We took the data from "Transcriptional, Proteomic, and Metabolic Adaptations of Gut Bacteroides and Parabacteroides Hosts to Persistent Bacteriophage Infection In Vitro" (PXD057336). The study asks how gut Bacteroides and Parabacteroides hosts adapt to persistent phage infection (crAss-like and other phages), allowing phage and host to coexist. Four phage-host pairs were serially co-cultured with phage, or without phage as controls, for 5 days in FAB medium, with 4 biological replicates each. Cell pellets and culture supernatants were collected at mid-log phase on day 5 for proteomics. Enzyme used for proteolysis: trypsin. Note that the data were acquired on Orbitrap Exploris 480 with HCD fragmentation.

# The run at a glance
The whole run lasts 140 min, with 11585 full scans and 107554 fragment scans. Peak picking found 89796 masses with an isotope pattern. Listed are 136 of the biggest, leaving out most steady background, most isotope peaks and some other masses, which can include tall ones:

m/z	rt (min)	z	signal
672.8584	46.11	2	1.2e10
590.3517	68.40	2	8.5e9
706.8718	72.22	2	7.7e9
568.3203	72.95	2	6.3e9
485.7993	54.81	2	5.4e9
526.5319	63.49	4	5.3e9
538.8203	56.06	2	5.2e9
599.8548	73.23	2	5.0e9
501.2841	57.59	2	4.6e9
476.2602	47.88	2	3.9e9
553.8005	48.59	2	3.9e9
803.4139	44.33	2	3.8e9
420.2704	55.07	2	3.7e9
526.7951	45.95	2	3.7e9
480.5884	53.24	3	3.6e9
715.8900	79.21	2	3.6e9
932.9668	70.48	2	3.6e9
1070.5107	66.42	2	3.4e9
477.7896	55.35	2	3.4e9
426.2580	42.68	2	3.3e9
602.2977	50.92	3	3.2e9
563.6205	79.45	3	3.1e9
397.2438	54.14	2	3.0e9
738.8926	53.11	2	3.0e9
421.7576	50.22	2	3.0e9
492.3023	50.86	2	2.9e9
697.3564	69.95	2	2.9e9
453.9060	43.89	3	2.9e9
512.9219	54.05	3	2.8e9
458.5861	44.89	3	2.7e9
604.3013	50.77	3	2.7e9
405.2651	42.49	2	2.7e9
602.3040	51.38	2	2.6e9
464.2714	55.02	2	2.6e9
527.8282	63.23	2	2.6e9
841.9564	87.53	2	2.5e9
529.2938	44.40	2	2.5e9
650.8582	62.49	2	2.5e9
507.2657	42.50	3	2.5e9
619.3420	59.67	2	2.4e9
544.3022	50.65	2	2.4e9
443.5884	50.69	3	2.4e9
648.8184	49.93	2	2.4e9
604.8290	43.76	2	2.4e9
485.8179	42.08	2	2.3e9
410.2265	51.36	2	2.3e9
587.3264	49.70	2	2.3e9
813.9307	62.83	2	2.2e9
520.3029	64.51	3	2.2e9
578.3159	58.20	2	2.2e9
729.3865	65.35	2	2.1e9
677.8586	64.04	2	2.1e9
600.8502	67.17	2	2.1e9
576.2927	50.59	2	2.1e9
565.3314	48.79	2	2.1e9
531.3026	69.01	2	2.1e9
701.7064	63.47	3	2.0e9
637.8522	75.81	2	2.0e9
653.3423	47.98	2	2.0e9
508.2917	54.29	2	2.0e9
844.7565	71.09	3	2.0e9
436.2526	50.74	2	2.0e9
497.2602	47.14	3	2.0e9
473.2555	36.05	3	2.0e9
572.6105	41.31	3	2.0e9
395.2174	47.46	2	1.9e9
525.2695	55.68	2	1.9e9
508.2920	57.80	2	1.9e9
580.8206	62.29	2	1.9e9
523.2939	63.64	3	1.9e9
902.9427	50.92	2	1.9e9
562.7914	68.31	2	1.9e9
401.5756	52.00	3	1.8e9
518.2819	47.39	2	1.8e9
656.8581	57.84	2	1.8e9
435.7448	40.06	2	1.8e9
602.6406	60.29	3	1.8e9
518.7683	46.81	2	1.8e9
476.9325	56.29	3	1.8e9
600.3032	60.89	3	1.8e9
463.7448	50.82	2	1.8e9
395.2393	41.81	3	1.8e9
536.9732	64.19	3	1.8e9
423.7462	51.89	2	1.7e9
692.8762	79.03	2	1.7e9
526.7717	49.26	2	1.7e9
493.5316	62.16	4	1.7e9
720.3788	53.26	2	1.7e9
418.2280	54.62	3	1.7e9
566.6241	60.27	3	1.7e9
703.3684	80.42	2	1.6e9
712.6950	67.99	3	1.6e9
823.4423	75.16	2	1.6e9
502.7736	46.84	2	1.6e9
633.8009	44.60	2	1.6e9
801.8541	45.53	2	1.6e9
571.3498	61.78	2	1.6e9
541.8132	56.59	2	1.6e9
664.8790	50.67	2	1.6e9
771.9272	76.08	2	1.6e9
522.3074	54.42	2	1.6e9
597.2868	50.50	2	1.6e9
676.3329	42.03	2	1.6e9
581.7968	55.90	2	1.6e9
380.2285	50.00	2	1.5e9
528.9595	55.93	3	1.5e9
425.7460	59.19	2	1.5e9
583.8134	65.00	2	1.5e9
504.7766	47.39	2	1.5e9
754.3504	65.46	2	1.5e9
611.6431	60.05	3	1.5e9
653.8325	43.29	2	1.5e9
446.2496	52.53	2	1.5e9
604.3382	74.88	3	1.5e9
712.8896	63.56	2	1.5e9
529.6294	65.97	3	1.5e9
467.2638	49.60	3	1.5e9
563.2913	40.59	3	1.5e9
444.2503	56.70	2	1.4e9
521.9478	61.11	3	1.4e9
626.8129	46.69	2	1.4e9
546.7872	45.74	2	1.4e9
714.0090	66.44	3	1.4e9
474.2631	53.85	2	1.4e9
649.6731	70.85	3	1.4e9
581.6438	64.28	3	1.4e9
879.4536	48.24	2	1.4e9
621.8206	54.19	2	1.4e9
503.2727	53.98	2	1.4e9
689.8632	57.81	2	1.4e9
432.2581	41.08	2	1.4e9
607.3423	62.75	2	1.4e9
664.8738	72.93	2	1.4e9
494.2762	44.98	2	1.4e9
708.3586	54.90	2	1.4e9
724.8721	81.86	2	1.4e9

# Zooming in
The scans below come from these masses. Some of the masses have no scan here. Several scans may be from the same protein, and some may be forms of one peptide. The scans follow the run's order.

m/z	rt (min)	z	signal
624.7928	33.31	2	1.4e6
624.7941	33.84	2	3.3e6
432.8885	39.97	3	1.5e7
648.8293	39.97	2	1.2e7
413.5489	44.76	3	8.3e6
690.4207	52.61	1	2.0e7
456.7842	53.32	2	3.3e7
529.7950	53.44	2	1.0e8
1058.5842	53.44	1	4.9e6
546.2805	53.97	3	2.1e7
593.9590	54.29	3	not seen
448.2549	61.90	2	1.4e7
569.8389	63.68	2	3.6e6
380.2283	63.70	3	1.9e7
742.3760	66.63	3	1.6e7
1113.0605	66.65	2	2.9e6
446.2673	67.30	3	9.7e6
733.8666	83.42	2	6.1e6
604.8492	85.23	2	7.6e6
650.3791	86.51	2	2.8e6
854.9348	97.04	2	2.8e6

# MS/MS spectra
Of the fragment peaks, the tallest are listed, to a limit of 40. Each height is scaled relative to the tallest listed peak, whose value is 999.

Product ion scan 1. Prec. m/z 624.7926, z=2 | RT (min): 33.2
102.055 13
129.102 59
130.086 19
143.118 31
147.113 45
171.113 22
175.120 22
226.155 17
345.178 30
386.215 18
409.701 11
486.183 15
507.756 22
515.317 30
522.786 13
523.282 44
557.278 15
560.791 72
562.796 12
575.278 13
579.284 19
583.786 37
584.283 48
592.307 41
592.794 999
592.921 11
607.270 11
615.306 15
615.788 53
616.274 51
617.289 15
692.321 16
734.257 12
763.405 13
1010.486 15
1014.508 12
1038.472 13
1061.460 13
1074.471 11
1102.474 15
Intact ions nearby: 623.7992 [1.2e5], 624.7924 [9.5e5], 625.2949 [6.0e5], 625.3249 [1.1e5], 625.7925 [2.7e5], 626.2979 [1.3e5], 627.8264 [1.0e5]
Peaks accounted for: {"129.102": "y1-H2O", "130.086": "y1-NH3", "147.113": "y1", "486.183": "b4", "507.756": "y9^2", "515.317": "y5", "592.794": "parent-CH4SO^2", "615.788": "parent-H2O^2", "616.274": "parent-NH3^2", "734.257": "b6", "763.405": "y7", "1014.508": "y9", "1038.472": "b10-CH4SO", "1074.471": "a10", "1102.474": "b10"}
Candidates, best first:
#1 SM[+15.9949]NHM[+15.9949]TPTGIK (0.90)
Source protein: Hydrolase (HMPREF2531_00640, A0A139LTE4, Bacteroides intestinalis)

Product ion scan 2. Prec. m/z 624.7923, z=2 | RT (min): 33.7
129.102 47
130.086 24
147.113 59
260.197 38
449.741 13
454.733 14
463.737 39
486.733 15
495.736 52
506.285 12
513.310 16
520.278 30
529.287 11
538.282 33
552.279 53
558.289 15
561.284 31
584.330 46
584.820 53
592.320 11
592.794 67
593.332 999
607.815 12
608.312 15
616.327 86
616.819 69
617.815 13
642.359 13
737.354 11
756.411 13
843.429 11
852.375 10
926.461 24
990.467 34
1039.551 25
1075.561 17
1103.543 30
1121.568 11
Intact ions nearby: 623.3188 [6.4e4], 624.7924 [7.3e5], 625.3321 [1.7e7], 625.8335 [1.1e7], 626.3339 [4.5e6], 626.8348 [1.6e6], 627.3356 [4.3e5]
Peaks accounted for: none made
Candidates, best first: no reliable match
Part of the spectrum fits: KLRDENSM[+15.9949]LK (2+, m/z 625.33): y1 147.113, y2 260.197, y5 608.312, b5 642.359, y6 737.354, b7 843.429, y7 852.375, b8 990.467, y9 1121.568

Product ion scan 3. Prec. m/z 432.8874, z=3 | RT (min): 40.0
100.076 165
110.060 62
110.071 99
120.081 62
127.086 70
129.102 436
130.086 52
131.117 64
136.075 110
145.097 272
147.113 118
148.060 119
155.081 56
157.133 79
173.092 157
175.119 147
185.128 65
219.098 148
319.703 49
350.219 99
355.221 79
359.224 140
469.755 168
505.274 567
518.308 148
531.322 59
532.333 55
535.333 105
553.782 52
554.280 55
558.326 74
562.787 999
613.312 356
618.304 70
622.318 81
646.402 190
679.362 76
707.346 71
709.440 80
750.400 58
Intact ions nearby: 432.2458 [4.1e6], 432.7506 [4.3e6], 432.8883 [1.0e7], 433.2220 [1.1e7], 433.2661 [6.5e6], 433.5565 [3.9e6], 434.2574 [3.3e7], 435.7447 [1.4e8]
Peaks accounted for: {"136.075": "imm. Y", "145.097": "a2", "155.081": "b2-H2O", "173.092": "b2", "175.119": "y1", "469.755": "y7^2", "505.274": "y8^2", "553.782": "y9-H2O^2", "554.280": "y9-NH3^2", "562.787": "y9^2", "613.312": "y10^2", "707.346": "y5-NH3"}
Candidates, best first:
#1 ATDATLTRYER (0.99)
Source protein: Hydrolase (HMPREF2531_00640, A0A139LTE4, Bacteroides intestinalis)

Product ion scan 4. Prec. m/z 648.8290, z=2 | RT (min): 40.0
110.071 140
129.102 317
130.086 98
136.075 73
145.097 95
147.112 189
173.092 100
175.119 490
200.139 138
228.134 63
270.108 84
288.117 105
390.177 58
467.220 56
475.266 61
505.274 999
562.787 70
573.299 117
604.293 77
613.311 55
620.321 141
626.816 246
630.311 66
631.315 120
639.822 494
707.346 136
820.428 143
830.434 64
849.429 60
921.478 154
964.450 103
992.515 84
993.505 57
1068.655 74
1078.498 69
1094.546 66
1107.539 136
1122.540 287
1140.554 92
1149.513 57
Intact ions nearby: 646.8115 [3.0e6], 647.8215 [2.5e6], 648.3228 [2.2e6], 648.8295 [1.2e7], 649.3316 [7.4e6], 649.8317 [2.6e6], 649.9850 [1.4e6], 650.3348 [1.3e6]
The same neutral mass as scan 3, in a different charge state and at about the same time. The peaks in common include that scan's b2, y1, y8^2, y9^2 and y10^2.
Peaks accounted for: {"136.075": "imm. Y", "145.097": "a2", "173.092": "b2", "175.119": "y1", "270.108": "b3-H2O", "288.117": "b3", "467.220": "y3", "505.274": "y8^2", "562.787": "y9^2", "613.311": "y10^2", "639.822": "parent-H2O^2", "707.346": "y5-NH3", "820.428": "y6-NH3", "830.434": "b8", "921.478": "y7-NH3", "992.515": "y8-NH3", "993.505": "b9", "1094.546": "a10", "1107.539": "y9-NH3", "1122.540": "b10"}
Candidates, best first:
#1 ATDATLTRYER (0.99)
Source protein: Hydrolase (HMPREF2531_00640, A0A139LTE4, Bacteroides intestinalis)

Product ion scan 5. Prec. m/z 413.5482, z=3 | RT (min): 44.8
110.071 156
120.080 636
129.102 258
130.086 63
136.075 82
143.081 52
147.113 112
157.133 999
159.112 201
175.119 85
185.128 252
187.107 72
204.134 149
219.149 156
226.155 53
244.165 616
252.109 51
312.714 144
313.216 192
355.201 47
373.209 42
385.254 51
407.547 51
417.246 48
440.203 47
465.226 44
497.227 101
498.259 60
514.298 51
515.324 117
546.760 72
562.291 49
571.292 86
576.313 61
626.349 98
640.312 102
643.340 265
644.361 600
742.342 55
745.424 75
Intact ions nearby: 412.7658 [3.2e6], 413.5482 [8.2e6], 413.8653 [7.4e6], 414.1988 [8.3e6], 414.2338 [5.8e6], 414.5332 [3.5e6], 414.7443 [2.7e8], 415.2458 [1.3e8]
Peaks accounted for: {"110.071": "imm. H", "175.119": "y1", "373.209": "y6^2", "407.547": "parent-H2O^3", "417.246": "y3", "562.291": "y10-H2O^2", "571.292": "y10^2", "644.361": "y5", "745.424": "y6"}
Candidates, best first:
#1 PGMAHTNILER (0.75)
Source protein: Hydrolase (HMPREF2531_00640, A0A139LTE4, Bacteroides intestinalis), if the peptide is right

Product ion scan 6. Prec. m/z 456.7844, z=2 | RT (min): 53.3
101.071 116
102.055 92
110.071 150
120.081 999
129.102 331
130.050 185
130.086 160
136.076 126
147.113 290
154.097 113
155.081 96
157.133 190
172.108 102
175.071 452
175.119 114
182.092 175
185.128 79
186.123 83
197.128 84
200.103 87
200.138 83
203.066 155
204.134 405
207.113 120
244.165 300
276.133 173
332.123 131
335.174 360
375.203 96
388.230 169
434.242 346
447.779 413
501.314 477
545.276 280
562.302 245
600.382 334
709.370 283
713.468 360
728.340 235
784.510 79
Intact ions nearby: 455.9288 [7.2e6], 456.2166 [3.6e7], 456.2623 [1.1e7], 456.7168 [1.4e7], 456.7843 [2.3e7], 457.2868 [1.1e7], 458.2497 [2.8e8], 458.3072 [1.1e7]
Peaks accounted for: {"101.071": "a1", "172.108": "a2", "175.119": "y1", "182.092": "b2-H2O", "200.103": "b2", "388.230": "y3", "447.779": "parent-H2O^2", "501.314": "y4", "600.382": "y5", "713.468": "y6", "784.510": "y7"}
Candidates, best first:
#1 QALVLVNR (0.99)
Source protein: UDP-N-acetylenolpyruvoylglucosamine reductase (murB, A0A6N2W0L4, Bacteroides intestinalis)
Likely co-fragmented peptide: DSFQVMGK (2+, m/z 456.22): y1 147.113, b2 203.066, y2 204.134, y3 335.174, y4 434.242, y5 562.302, y6 709.370

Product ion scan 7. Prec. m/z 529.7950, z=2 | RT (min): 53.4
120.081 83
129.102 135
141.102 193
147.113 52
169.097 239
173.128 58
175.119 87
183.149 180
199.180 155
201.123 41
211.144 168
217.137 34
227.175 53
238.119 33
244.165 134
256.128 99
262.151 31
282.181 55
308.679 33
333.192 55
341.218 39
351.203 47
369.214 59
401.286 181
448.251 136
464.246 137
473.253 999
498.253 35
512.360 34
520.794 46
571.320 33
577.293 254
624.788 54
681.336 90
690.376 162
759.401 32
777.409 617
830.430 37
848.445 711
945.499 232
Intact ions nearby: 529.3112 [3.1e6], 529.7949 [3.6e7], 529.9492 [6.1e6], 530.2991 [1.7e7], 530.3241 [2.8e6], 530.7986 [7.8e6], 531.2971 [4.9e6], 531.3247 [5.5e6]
Peaks accounted for: {"141.102": "internal PA-CO", "169.097": "internal PA", "173.128": "internal SL-CO", "175.119": "y1", "183.149": "a2", "201.123": "internal SL", "211.144": "b2", "238.119": "internal PAS-H2O", "256.128": "internal PAS", "262.151": "y2", "282.181": "b3", "341.218": "a4", "351.203": "b4-H2O", "369.214": "b4", "448.251": "y4", "464.246": "y9-H2O^2", "473.253": "y9^2", "498.253": "internal PASLE", "520.794": "parent-H2O^2", "577.293": "y5", "690.376": "y6", "759.401": "y7-H2O", "777.409": "y7", "830.430": "y8-H2O", "848.445": "y8", "945.499": "y9"}
Candidates, best first:
#1 LPASLESVSR (0.99)
Source protein: Hydrolase (HMPREF2531_00640, A0A139LTE4, Bacteroides intestinalis)

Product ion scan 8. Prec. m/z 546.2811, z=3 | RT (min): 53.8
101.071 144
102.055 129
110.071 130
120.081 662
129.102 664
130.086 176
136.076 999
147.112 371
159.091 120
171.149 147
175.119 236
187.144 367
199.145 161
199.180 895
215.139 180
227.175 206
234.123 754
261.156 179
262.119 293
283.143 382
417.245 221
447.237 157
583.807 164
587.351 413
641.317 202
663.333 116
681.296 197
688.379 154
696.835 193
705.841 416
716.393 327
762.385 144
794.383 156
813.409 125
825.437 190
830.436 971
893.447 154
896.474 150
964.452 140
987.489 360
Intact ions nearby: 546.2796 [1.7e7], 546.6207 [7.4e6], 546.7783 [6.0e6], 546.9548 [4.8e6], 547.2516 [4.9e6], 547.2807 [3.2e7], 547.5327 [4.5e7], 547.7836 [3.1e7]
Peaks accounted for: {"101.071": "imm. Q", "102.055": "imm. E", "110.071": "imm. H", "129.102": "y1-H2O", "130.086": "y1-NH3", "147.112": "y1", "159.091": "imm. W", "199.180": "a2", "227.175": "b2", "261.156": "y2", "447.237": "y3", "583.807": "y11^2", "641.317": "y12^2", "688.379": "y6", "696.835": "y13-H2O^2", "705.841": "y13^2", "762.385": "y14^2", "825.437": "y7", "896.474": "y8"}
Candidates, best first:
#1 IIEDAAQAHGAIWNK (0.90)
Source protein: DegT/DnrJ/EryC1/StrS family aminotransferase (DWX27_13745, A0AAQ0RST6, Bacteroides intestinalis)

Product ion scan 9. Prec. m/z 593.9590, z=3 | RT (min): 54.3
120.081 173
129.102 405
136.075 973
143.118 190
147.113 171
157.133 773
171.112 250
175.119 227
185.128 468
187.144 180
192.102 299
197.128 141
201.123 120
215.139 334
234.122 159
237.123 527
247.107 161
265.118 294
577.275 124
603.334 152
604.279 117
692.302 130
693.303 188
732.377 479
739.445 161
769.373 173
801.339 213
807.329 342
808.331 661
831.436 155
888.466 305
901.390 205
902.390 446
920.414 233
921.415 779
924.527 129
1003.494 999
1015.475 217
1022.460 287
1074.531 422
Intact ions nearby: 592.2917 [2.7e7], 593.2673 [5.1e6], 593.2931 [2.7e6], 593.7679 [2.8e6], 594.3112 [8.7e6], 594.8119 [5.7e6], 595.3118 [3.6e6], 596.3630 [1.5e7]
Peaks accounted for: {"136.075": "imm. Y", "175.119": "y1", "215.139": "a2", "604.279": "y4", "769.373": "y12^2"}
Candidates, best first:
#1 EIAQSYKENIDWQR (0.60)
Source protein: DegT/DnrJ/EryC1/StrS family aminotransferase (DWX27_13745, A0AAQ0RST6, Bacteroides intestinalis), if the peptide is right
Likely co-fragmented peptide: LADGVEVEVEK (2+, m/z 594.31): y1 147.113, b2 185.128, y5 603.334, y6 732.377, y8 888.466, y9 1003.494, y10 1074.531

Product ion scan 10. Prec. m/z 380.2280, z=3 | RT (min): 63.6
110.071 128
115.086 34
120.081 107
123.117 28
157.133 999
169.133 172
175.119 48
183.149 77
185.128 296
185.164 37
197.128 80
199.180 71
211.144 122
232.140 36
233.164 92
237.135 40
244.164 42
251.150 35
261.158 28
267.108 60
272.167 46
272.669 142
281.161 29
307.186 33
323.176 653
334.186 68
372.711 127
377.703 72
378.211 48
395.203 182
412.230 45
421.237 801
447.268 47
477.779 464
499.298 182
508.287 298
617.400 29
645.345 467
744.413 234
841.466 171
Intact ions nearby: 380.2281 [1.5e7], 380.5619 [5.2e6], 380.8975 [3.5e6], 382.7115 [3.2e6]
Peaks accounted for: {"110.071": "imm. H", "157.133": "a2", "169.133": "internal PV-CO", "175.119": "y1", "183.149": "internal LP-CO", "185.128": "b2", "197.128": "internal PV", "211.144": "internal LP", "232.140": "y2", "237.135": "internal VH", "251.150": "internal HL", "281.161": "y7^3", "323.176": "y5^2", "334.186": "internal PVH", "372.711": "y6^2", "395.203": "y3", "421.237": "y7^2", "447.268": "internal LPVH", "477.779": "y8^2", "508.287": "y4", "645.345": "y5", "744.413": "y6", "841.466": "y7"}
Candidates, best first:
#1 AILPVHLYGR (0.99)
Source protein: DegT/DnrJ/EryC1/StrS family aminotransferase (DWX27_13745, A0AAQ0RST6, Bacteroides intestinalis)

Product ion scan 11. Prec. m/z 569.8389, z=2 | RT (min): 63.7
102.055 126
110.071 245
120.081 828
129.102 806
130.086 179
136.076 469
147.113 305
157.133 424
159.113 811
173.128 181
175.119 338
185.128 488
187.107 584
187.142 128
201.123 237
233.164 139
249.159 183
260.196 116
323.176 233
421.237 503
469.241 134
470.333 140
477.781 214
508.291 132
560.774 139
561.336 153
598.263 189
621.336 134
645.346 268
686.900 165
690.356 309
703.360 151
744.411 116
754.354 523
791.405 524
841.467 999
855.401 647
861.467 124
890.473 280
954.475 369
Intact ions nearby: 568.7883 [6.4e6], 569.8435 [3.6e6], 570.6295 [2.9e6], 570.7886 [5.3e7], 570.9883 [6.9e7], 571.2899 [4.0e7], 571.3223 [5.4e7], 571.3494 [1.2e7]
The same neutral mass as scan 10, at another charge and at about the same time. Recurring here: scan 10's y1, y4, y5, y5^2, y6, y7, y7^2 and y8^2.
Peaks accounted for: {"110.071": "imm. H", "136.076": "imm. Y", "157.133": "a2", "175.119": "y1", "185.128": "b2", "323.176": "y5^2", "421.237": "y7^2", "477.781": "y8^2", "508.291": "y4", "645.346": "y5", "744.411": "y6", "841.467": "y7"}
Candidates, best first:
#1 AILPVHLYGR (0.99)
Source protein: DegT/DnrJ/EryC1/StrS family aminotransferase (DWX27_13745, A0AAQ0RST6, Bacteroides intestinalis)
Likely co-fragmented peptide: SVVTGVEM[+15.9949]FR (2+, m/z 570.79): b2 187.107, y4 598.263, y6 754.354, y7 855.401, y8 954.475

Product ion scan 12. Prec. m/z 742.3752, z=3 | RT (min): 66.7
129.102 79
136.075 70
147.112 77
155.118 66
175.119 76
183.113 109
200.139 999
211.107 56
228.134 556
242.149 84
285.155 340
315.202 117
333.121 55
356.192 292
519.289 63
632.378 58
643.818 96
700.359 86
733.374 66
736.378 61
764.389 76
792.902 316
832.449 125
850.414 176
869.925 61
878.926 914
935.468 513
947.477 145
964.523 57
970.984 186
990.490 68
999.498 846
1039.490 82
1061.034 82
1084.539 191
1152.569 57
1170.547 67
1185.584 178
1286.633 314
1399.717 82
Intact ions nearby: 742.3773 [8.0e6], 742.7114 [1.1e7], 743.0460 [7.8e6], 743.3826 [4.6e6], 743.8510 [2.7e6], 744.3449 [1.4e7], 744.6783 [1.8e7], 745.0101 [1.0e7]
Peaks accounted for: {"175.119": "y1", "200.139": "a2", "211.107": "b2-NH3", "228.134": "b2", "242.149": "internal LGA", "285.155": "b3", "356.192": "b4", "519.289": "y5", "632.378": "y6", "643.818": "y12^2", "700.359": "y13^2", "736.378": "parent-H2O^3", "764.389": "y15^2", "792.902": "y16^2", "832.449": "y8", "850.414": "y17^2", "869.925": "y18-H2O^2", "878.926": "y18^2", "935.468": "y19^2", "947.477": "y9", "970.984": "y20^2", "990.490": "b21^2", "999.498": "y21^2", "1084.539": "y10", "1185.584": "y11", "1286.633": "y12", "1399.717": "y13"}
Candidates, best first:
#1 NLGALGDGGAITTHDAELATTAR (0.99)
Source protein: DegT/DnrJ/EryC1/StrS family aminotransferase (DWX27_13745, A0AAQ0RST6, Bacteroides intestinalis)

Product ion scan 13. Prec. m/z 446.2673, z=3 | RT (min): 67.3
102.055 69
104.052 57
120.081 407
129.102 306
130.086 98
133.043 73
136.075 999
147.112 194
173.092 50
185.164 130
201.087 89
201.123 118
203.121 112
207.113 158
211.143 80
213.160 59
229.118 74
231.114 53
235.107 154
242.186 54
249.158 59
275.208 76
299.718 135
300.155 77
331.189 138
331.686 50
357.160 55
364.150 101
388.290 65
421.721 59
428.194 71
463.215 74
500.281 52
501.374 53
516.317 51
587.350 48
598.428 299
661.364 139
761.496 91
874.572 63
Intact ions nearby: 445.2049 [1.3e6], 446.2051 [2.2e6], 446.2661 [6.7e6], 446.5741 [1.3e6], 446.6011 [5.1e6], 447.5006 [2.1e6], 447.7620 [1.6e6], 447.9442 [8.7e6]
Peaks accounted for: {"102.055": "imm. E", "129.102": "y1-H2O", "130.086": "y1-NH3", "136.075": "imm. Y", "147.112": "y1", "173.092": "internal AE-CO", "185.164": "internal VL-CO", "201.087": "internal AE", "201.123": "internal EV-CO", "207.113": "a2", "211.143": "internal PL", "213.160": "internal VL", "229.118": "internal EV", "235.107": "b2", "242.186": "internal IK", "275.208": "y2", "299.718": "y5^2", "300.155": "internal AEV", "364.150": "b3", "388.290": "y3", "463.215": "b4", "501.374": "y4", "598.428": "y5", "761.496": "y6", "874.572": "y7"}
Candidates, best first:
#1 YAEVLYPLIKK (0.99)
Source protein: Hydrolase (HMPREF2531_00640, A0A139LTE4, Bacteroides intestinalis)

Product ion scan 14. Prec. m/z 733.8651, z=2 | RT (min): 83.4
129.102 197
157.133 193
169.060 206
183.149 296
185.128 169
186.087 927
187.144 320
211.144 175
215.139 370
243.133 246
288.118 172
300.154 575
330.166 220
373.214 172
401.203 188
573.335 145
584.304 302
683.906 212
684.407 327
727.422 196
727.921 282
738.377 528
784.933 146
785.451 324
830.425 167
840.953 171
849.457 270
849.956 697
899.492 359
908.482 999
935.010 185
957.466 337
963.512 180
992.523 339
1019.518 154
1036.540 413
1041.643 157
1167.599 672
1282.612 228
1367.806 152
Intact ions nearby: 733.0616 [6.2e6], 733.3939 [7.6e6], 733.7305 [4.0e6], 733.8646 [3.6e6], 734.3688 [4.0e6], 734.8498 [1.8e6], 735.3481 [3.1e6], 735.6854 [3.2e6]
Peaks accounted for: {"157.133": "a2", "185.128": "b2", "300.154": "b3", "738.377": "y6", "908.482": "y8", "1019.518": "y9-NH3", "1036.540": "y9", "1282.612": "y11"}
Candidates, best first:
#1 LADMQGIYDLATR (0.90)
Source protein: DegT/DnrJ/EryC1/StrS family aminotransferase (DWX27_13745, A0AAQ0RST6, Bacteroides intestinalis)
Likely co-fragmented peptide: LTDAVEDSPLDAGKLVLSPTR (3+, m/z 733.06): b2 215.139, b3 330.166, b4 401.203, y5 573.335, y10 1041.643

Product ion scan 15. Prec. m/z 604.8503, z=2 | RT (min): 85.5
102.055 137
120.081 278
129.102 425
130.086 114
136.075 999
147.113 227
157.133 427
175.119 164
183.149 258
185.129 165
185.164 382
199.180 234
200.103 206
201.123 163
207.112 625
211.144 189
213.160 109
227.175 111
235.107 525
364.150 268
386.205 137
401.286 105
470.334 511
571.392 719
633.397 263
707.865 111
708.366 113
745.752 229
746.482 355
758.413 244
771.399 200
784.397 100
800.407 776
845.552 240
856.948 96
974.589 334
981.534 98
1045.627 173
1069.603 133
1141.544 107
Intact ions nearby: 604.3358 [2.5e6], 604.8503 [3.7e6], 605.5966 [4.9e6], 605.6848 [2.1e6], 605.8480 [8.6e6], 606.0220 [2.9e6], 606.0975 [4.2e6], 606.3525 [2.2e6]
Against scan 13, the neutral mass is about 128.09 Da lighter. The peaks in common include that scan's b2, b3 and y1. Moved by the same mass: scan 13's y5 to 470.334 (y4 here), y6 to 633.397 (y5 here), y7 to 746.482 (y6 here).
Peaks accounted for: {"102.055": "imm. E", "129.102": "y1-H2O", "130.086": "y1-NH3", "136.075": "imm. Y", "147.113": "y1", "183.149": "internal PL-CO", "185.164": "internal VL-CO", "199.180": "internal LI-CO", "207.112": "a2", "211.144": "internal PL", "213.160": "internal VL", "227.175": "internal LI", "235.107": "b2", "364.150": "b3", "470.334": "y4", "633.397": "y5", "746.482": "y6", "845.552": "y7", "974.589": "y8", "1045.627": "y9"}
Candidates, best first:
#1 YAEVLYPLIK (0.99)
Source protein: Hydrolase (HMPREF2531_00640, A0A139LTE4, Bacteroides intestinalis)

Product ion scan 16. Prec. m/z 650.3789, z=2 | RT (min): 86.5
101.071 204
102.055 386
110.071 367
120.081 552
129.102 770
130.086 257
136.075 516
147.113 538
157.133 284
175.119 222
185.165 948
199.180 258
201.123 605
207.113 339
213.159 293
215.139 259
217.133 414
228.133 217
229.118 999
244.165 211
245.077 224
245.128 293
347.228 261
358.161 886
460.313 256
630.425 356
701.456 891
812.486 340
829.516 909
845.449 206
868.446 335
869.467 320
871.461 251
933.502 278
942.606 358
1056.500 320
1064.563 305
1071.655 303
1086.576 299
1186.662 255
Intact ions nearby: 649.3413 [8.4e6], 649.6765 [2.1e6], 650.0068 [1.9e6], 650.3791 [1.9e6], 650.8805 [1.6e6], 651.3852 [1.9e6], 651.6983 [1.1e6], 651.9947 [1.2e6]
Peaks accounted for: {"101.071": "imm. Q", "102.055": "imm. E", "129.102": "y1-H2O", "130.086": "y1-NH3", "147.113": "y1", "185.165": "internal VL-CO", "201.123": "a2", "213.159": "internal VL", "229.118": "b2", "245.077": "internal DE", "347.228": "y3", "358.161": "b3", "460.313": "y4", "630.425": "y6", "701.456": "y7", "812.486": "y8-NH3", "829.516": "y8", "942.606": "y9", "1071.655": "y10", "1186.662": "y11"}
Candidates, best first:
#1 LDELQAAVLSIK (0.99)
Source protein: DegT/DnrJ/EryC1/StrS family aminotransferase (DWX27_13745, A0AAQ0RST6, Bacteroides intestinalis)

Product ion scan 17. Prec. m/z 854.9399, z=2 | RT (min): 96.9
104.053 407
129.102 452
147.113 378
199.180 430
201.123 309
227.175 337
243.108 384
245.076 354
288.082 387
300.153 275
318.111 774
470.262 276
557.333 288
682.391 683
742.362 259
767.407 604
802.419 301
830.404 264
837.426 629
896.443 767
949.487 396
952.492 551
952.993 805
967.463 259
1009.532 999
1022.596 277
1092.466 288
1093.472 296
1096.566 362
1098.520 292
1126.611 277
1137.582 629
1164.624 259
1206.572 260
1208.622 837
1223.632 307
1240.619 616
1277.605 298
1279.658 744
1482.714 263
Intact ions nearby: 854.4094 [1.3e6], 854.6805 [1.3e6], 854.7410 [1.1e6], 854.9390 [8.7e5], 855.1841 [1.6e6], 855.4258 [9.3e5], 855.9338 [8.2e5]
Peaks accounted for: {"104.053": "imm. M", "199.180": "a2", "227.175": "b2", "557.333": "y5", "802.419": "y7", "949.487": "y8", "1096.566": "y9", "1240.619": "y11", "1482.714": "y14"}
Candidates, best first:
#1 LLGNAGSFFMNPVVSR (0.90)
Source protein: UDP-N-acetylenolpyruvoylglucosamine reductase (murB, A0A6N2W0L4, Bacteroides intestinalis)
Likely co-fragmented peptide: MADIAAQLEGTAYVTR (2+, m/z 855.43): b3 318.111, y7 767.407, y8 896.443, y9 1009.532, y10 1137.582, y11 1208.622, y12 1279.658

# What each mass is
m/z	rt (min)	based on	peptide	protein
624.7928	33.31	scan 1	SM[+15.9949]NHM[+15.9949]TPTGIK	Hydrolase (A0A139LTE4)
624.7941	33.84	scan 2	unlabelled	-
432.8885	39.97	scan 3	ATDATLTRYER	Hydrolase (A0A139LTE4)
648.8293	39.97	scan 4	ATDATLTRYER	Hydrolase (A0A139LTE4)
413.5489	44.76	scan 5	PGMAHTNILER (uncertain)	Hydrolase (A0A139LTE4), if the peptide is right
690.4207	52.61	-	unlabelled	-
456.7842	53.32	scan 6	QALVLVNR	murB
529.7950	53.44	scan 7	LPASLESVSR	Hydrolase (A0A139LTE4)
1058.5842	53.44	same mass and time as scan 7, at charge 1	LPASLESVSR	Hydrolase (A0A139LTE4)
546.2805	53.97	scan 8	IIEDAAQAHGAIWNK	DegT/DnrJ/EryC1/StrS family aminotransferase (A0AAQ0RST6)
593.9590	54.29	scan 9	EIAQSYKENIDWQR (uncertain)	DegT/DnrJ/EryC1/StrS family aminotransferase (A0AAQ0RST6), if the peptide is right
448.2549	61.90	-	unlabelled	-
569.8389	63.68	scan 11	AILPVHLYGR	DegT/DnrJ/EryC1/StrS family aminotransferase (A0AAQ0RST6)
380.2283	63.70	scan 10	AILPVHLYGR	DegT/DnrJ/EryC1/StrS family aminotransferase (A0AAQ0RST6)
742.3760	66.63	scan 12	NLGALGDGGAITTHDAELATTAR	DegT/DnrJ/EryC1/StrS family aminotransferase (A0AAQ0RST6)
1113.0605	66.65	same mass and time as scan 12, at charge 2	NLGALGDGGAITTHDAELATTAR	DegT/DnrJ/EryC1/StrS family aminotransferase (A0AAQ0RST6)
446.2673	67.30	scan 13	YAEVLYPLIKK	Hydrolase (A0A139LTE4)
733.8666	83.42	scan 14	LADMQGIYDLATR	DegT/DnrJ/EryC1/StrS family aminotransferase (A0AAQ0RST6)
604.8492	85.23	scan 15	YAEVLYPLIK	Hydrolase (A0A139LTE4)
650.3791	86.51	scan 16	LDELQAAVLSIK	DegT/DnrJ/EryC1/StrS family aminotransferase (A0AAQ0RST6)
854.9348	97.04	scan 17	LLGNAGSFFMNPVVSR	murB

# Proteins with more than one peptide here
- Scans 1, 3, 4, 7, 13 and 15: 5 peptides of Hydrolase (HMPREF2531_00640, A0A139LTE4, Bacteroides intestinalis). These scans cover residues 34-54, 89-99 and 341-351 of its 354 residues. Scan 5 may belong here too.
- Scans 6 and 17: 2 peptides of UDP-N-acetylenolpyruvoylglucosamine reductase (murB, A0A6N2W0L4, Bacteroides intestinalis). These scans cover residues 220-235 and 285-292 of its 326 residues.
- Scans 8, 10, 11, 12, 14 and 16: 5 peptides of DegT/DnrJ/EryC1/StrS family aminotransferase (DWX27_13745, A0AAQ0RST6, Bacteroides intestinalis). These scans cover residues 130-152, 157-171, 199-221 and 243-254 of its 380 residues. Scan 9 may belong here too.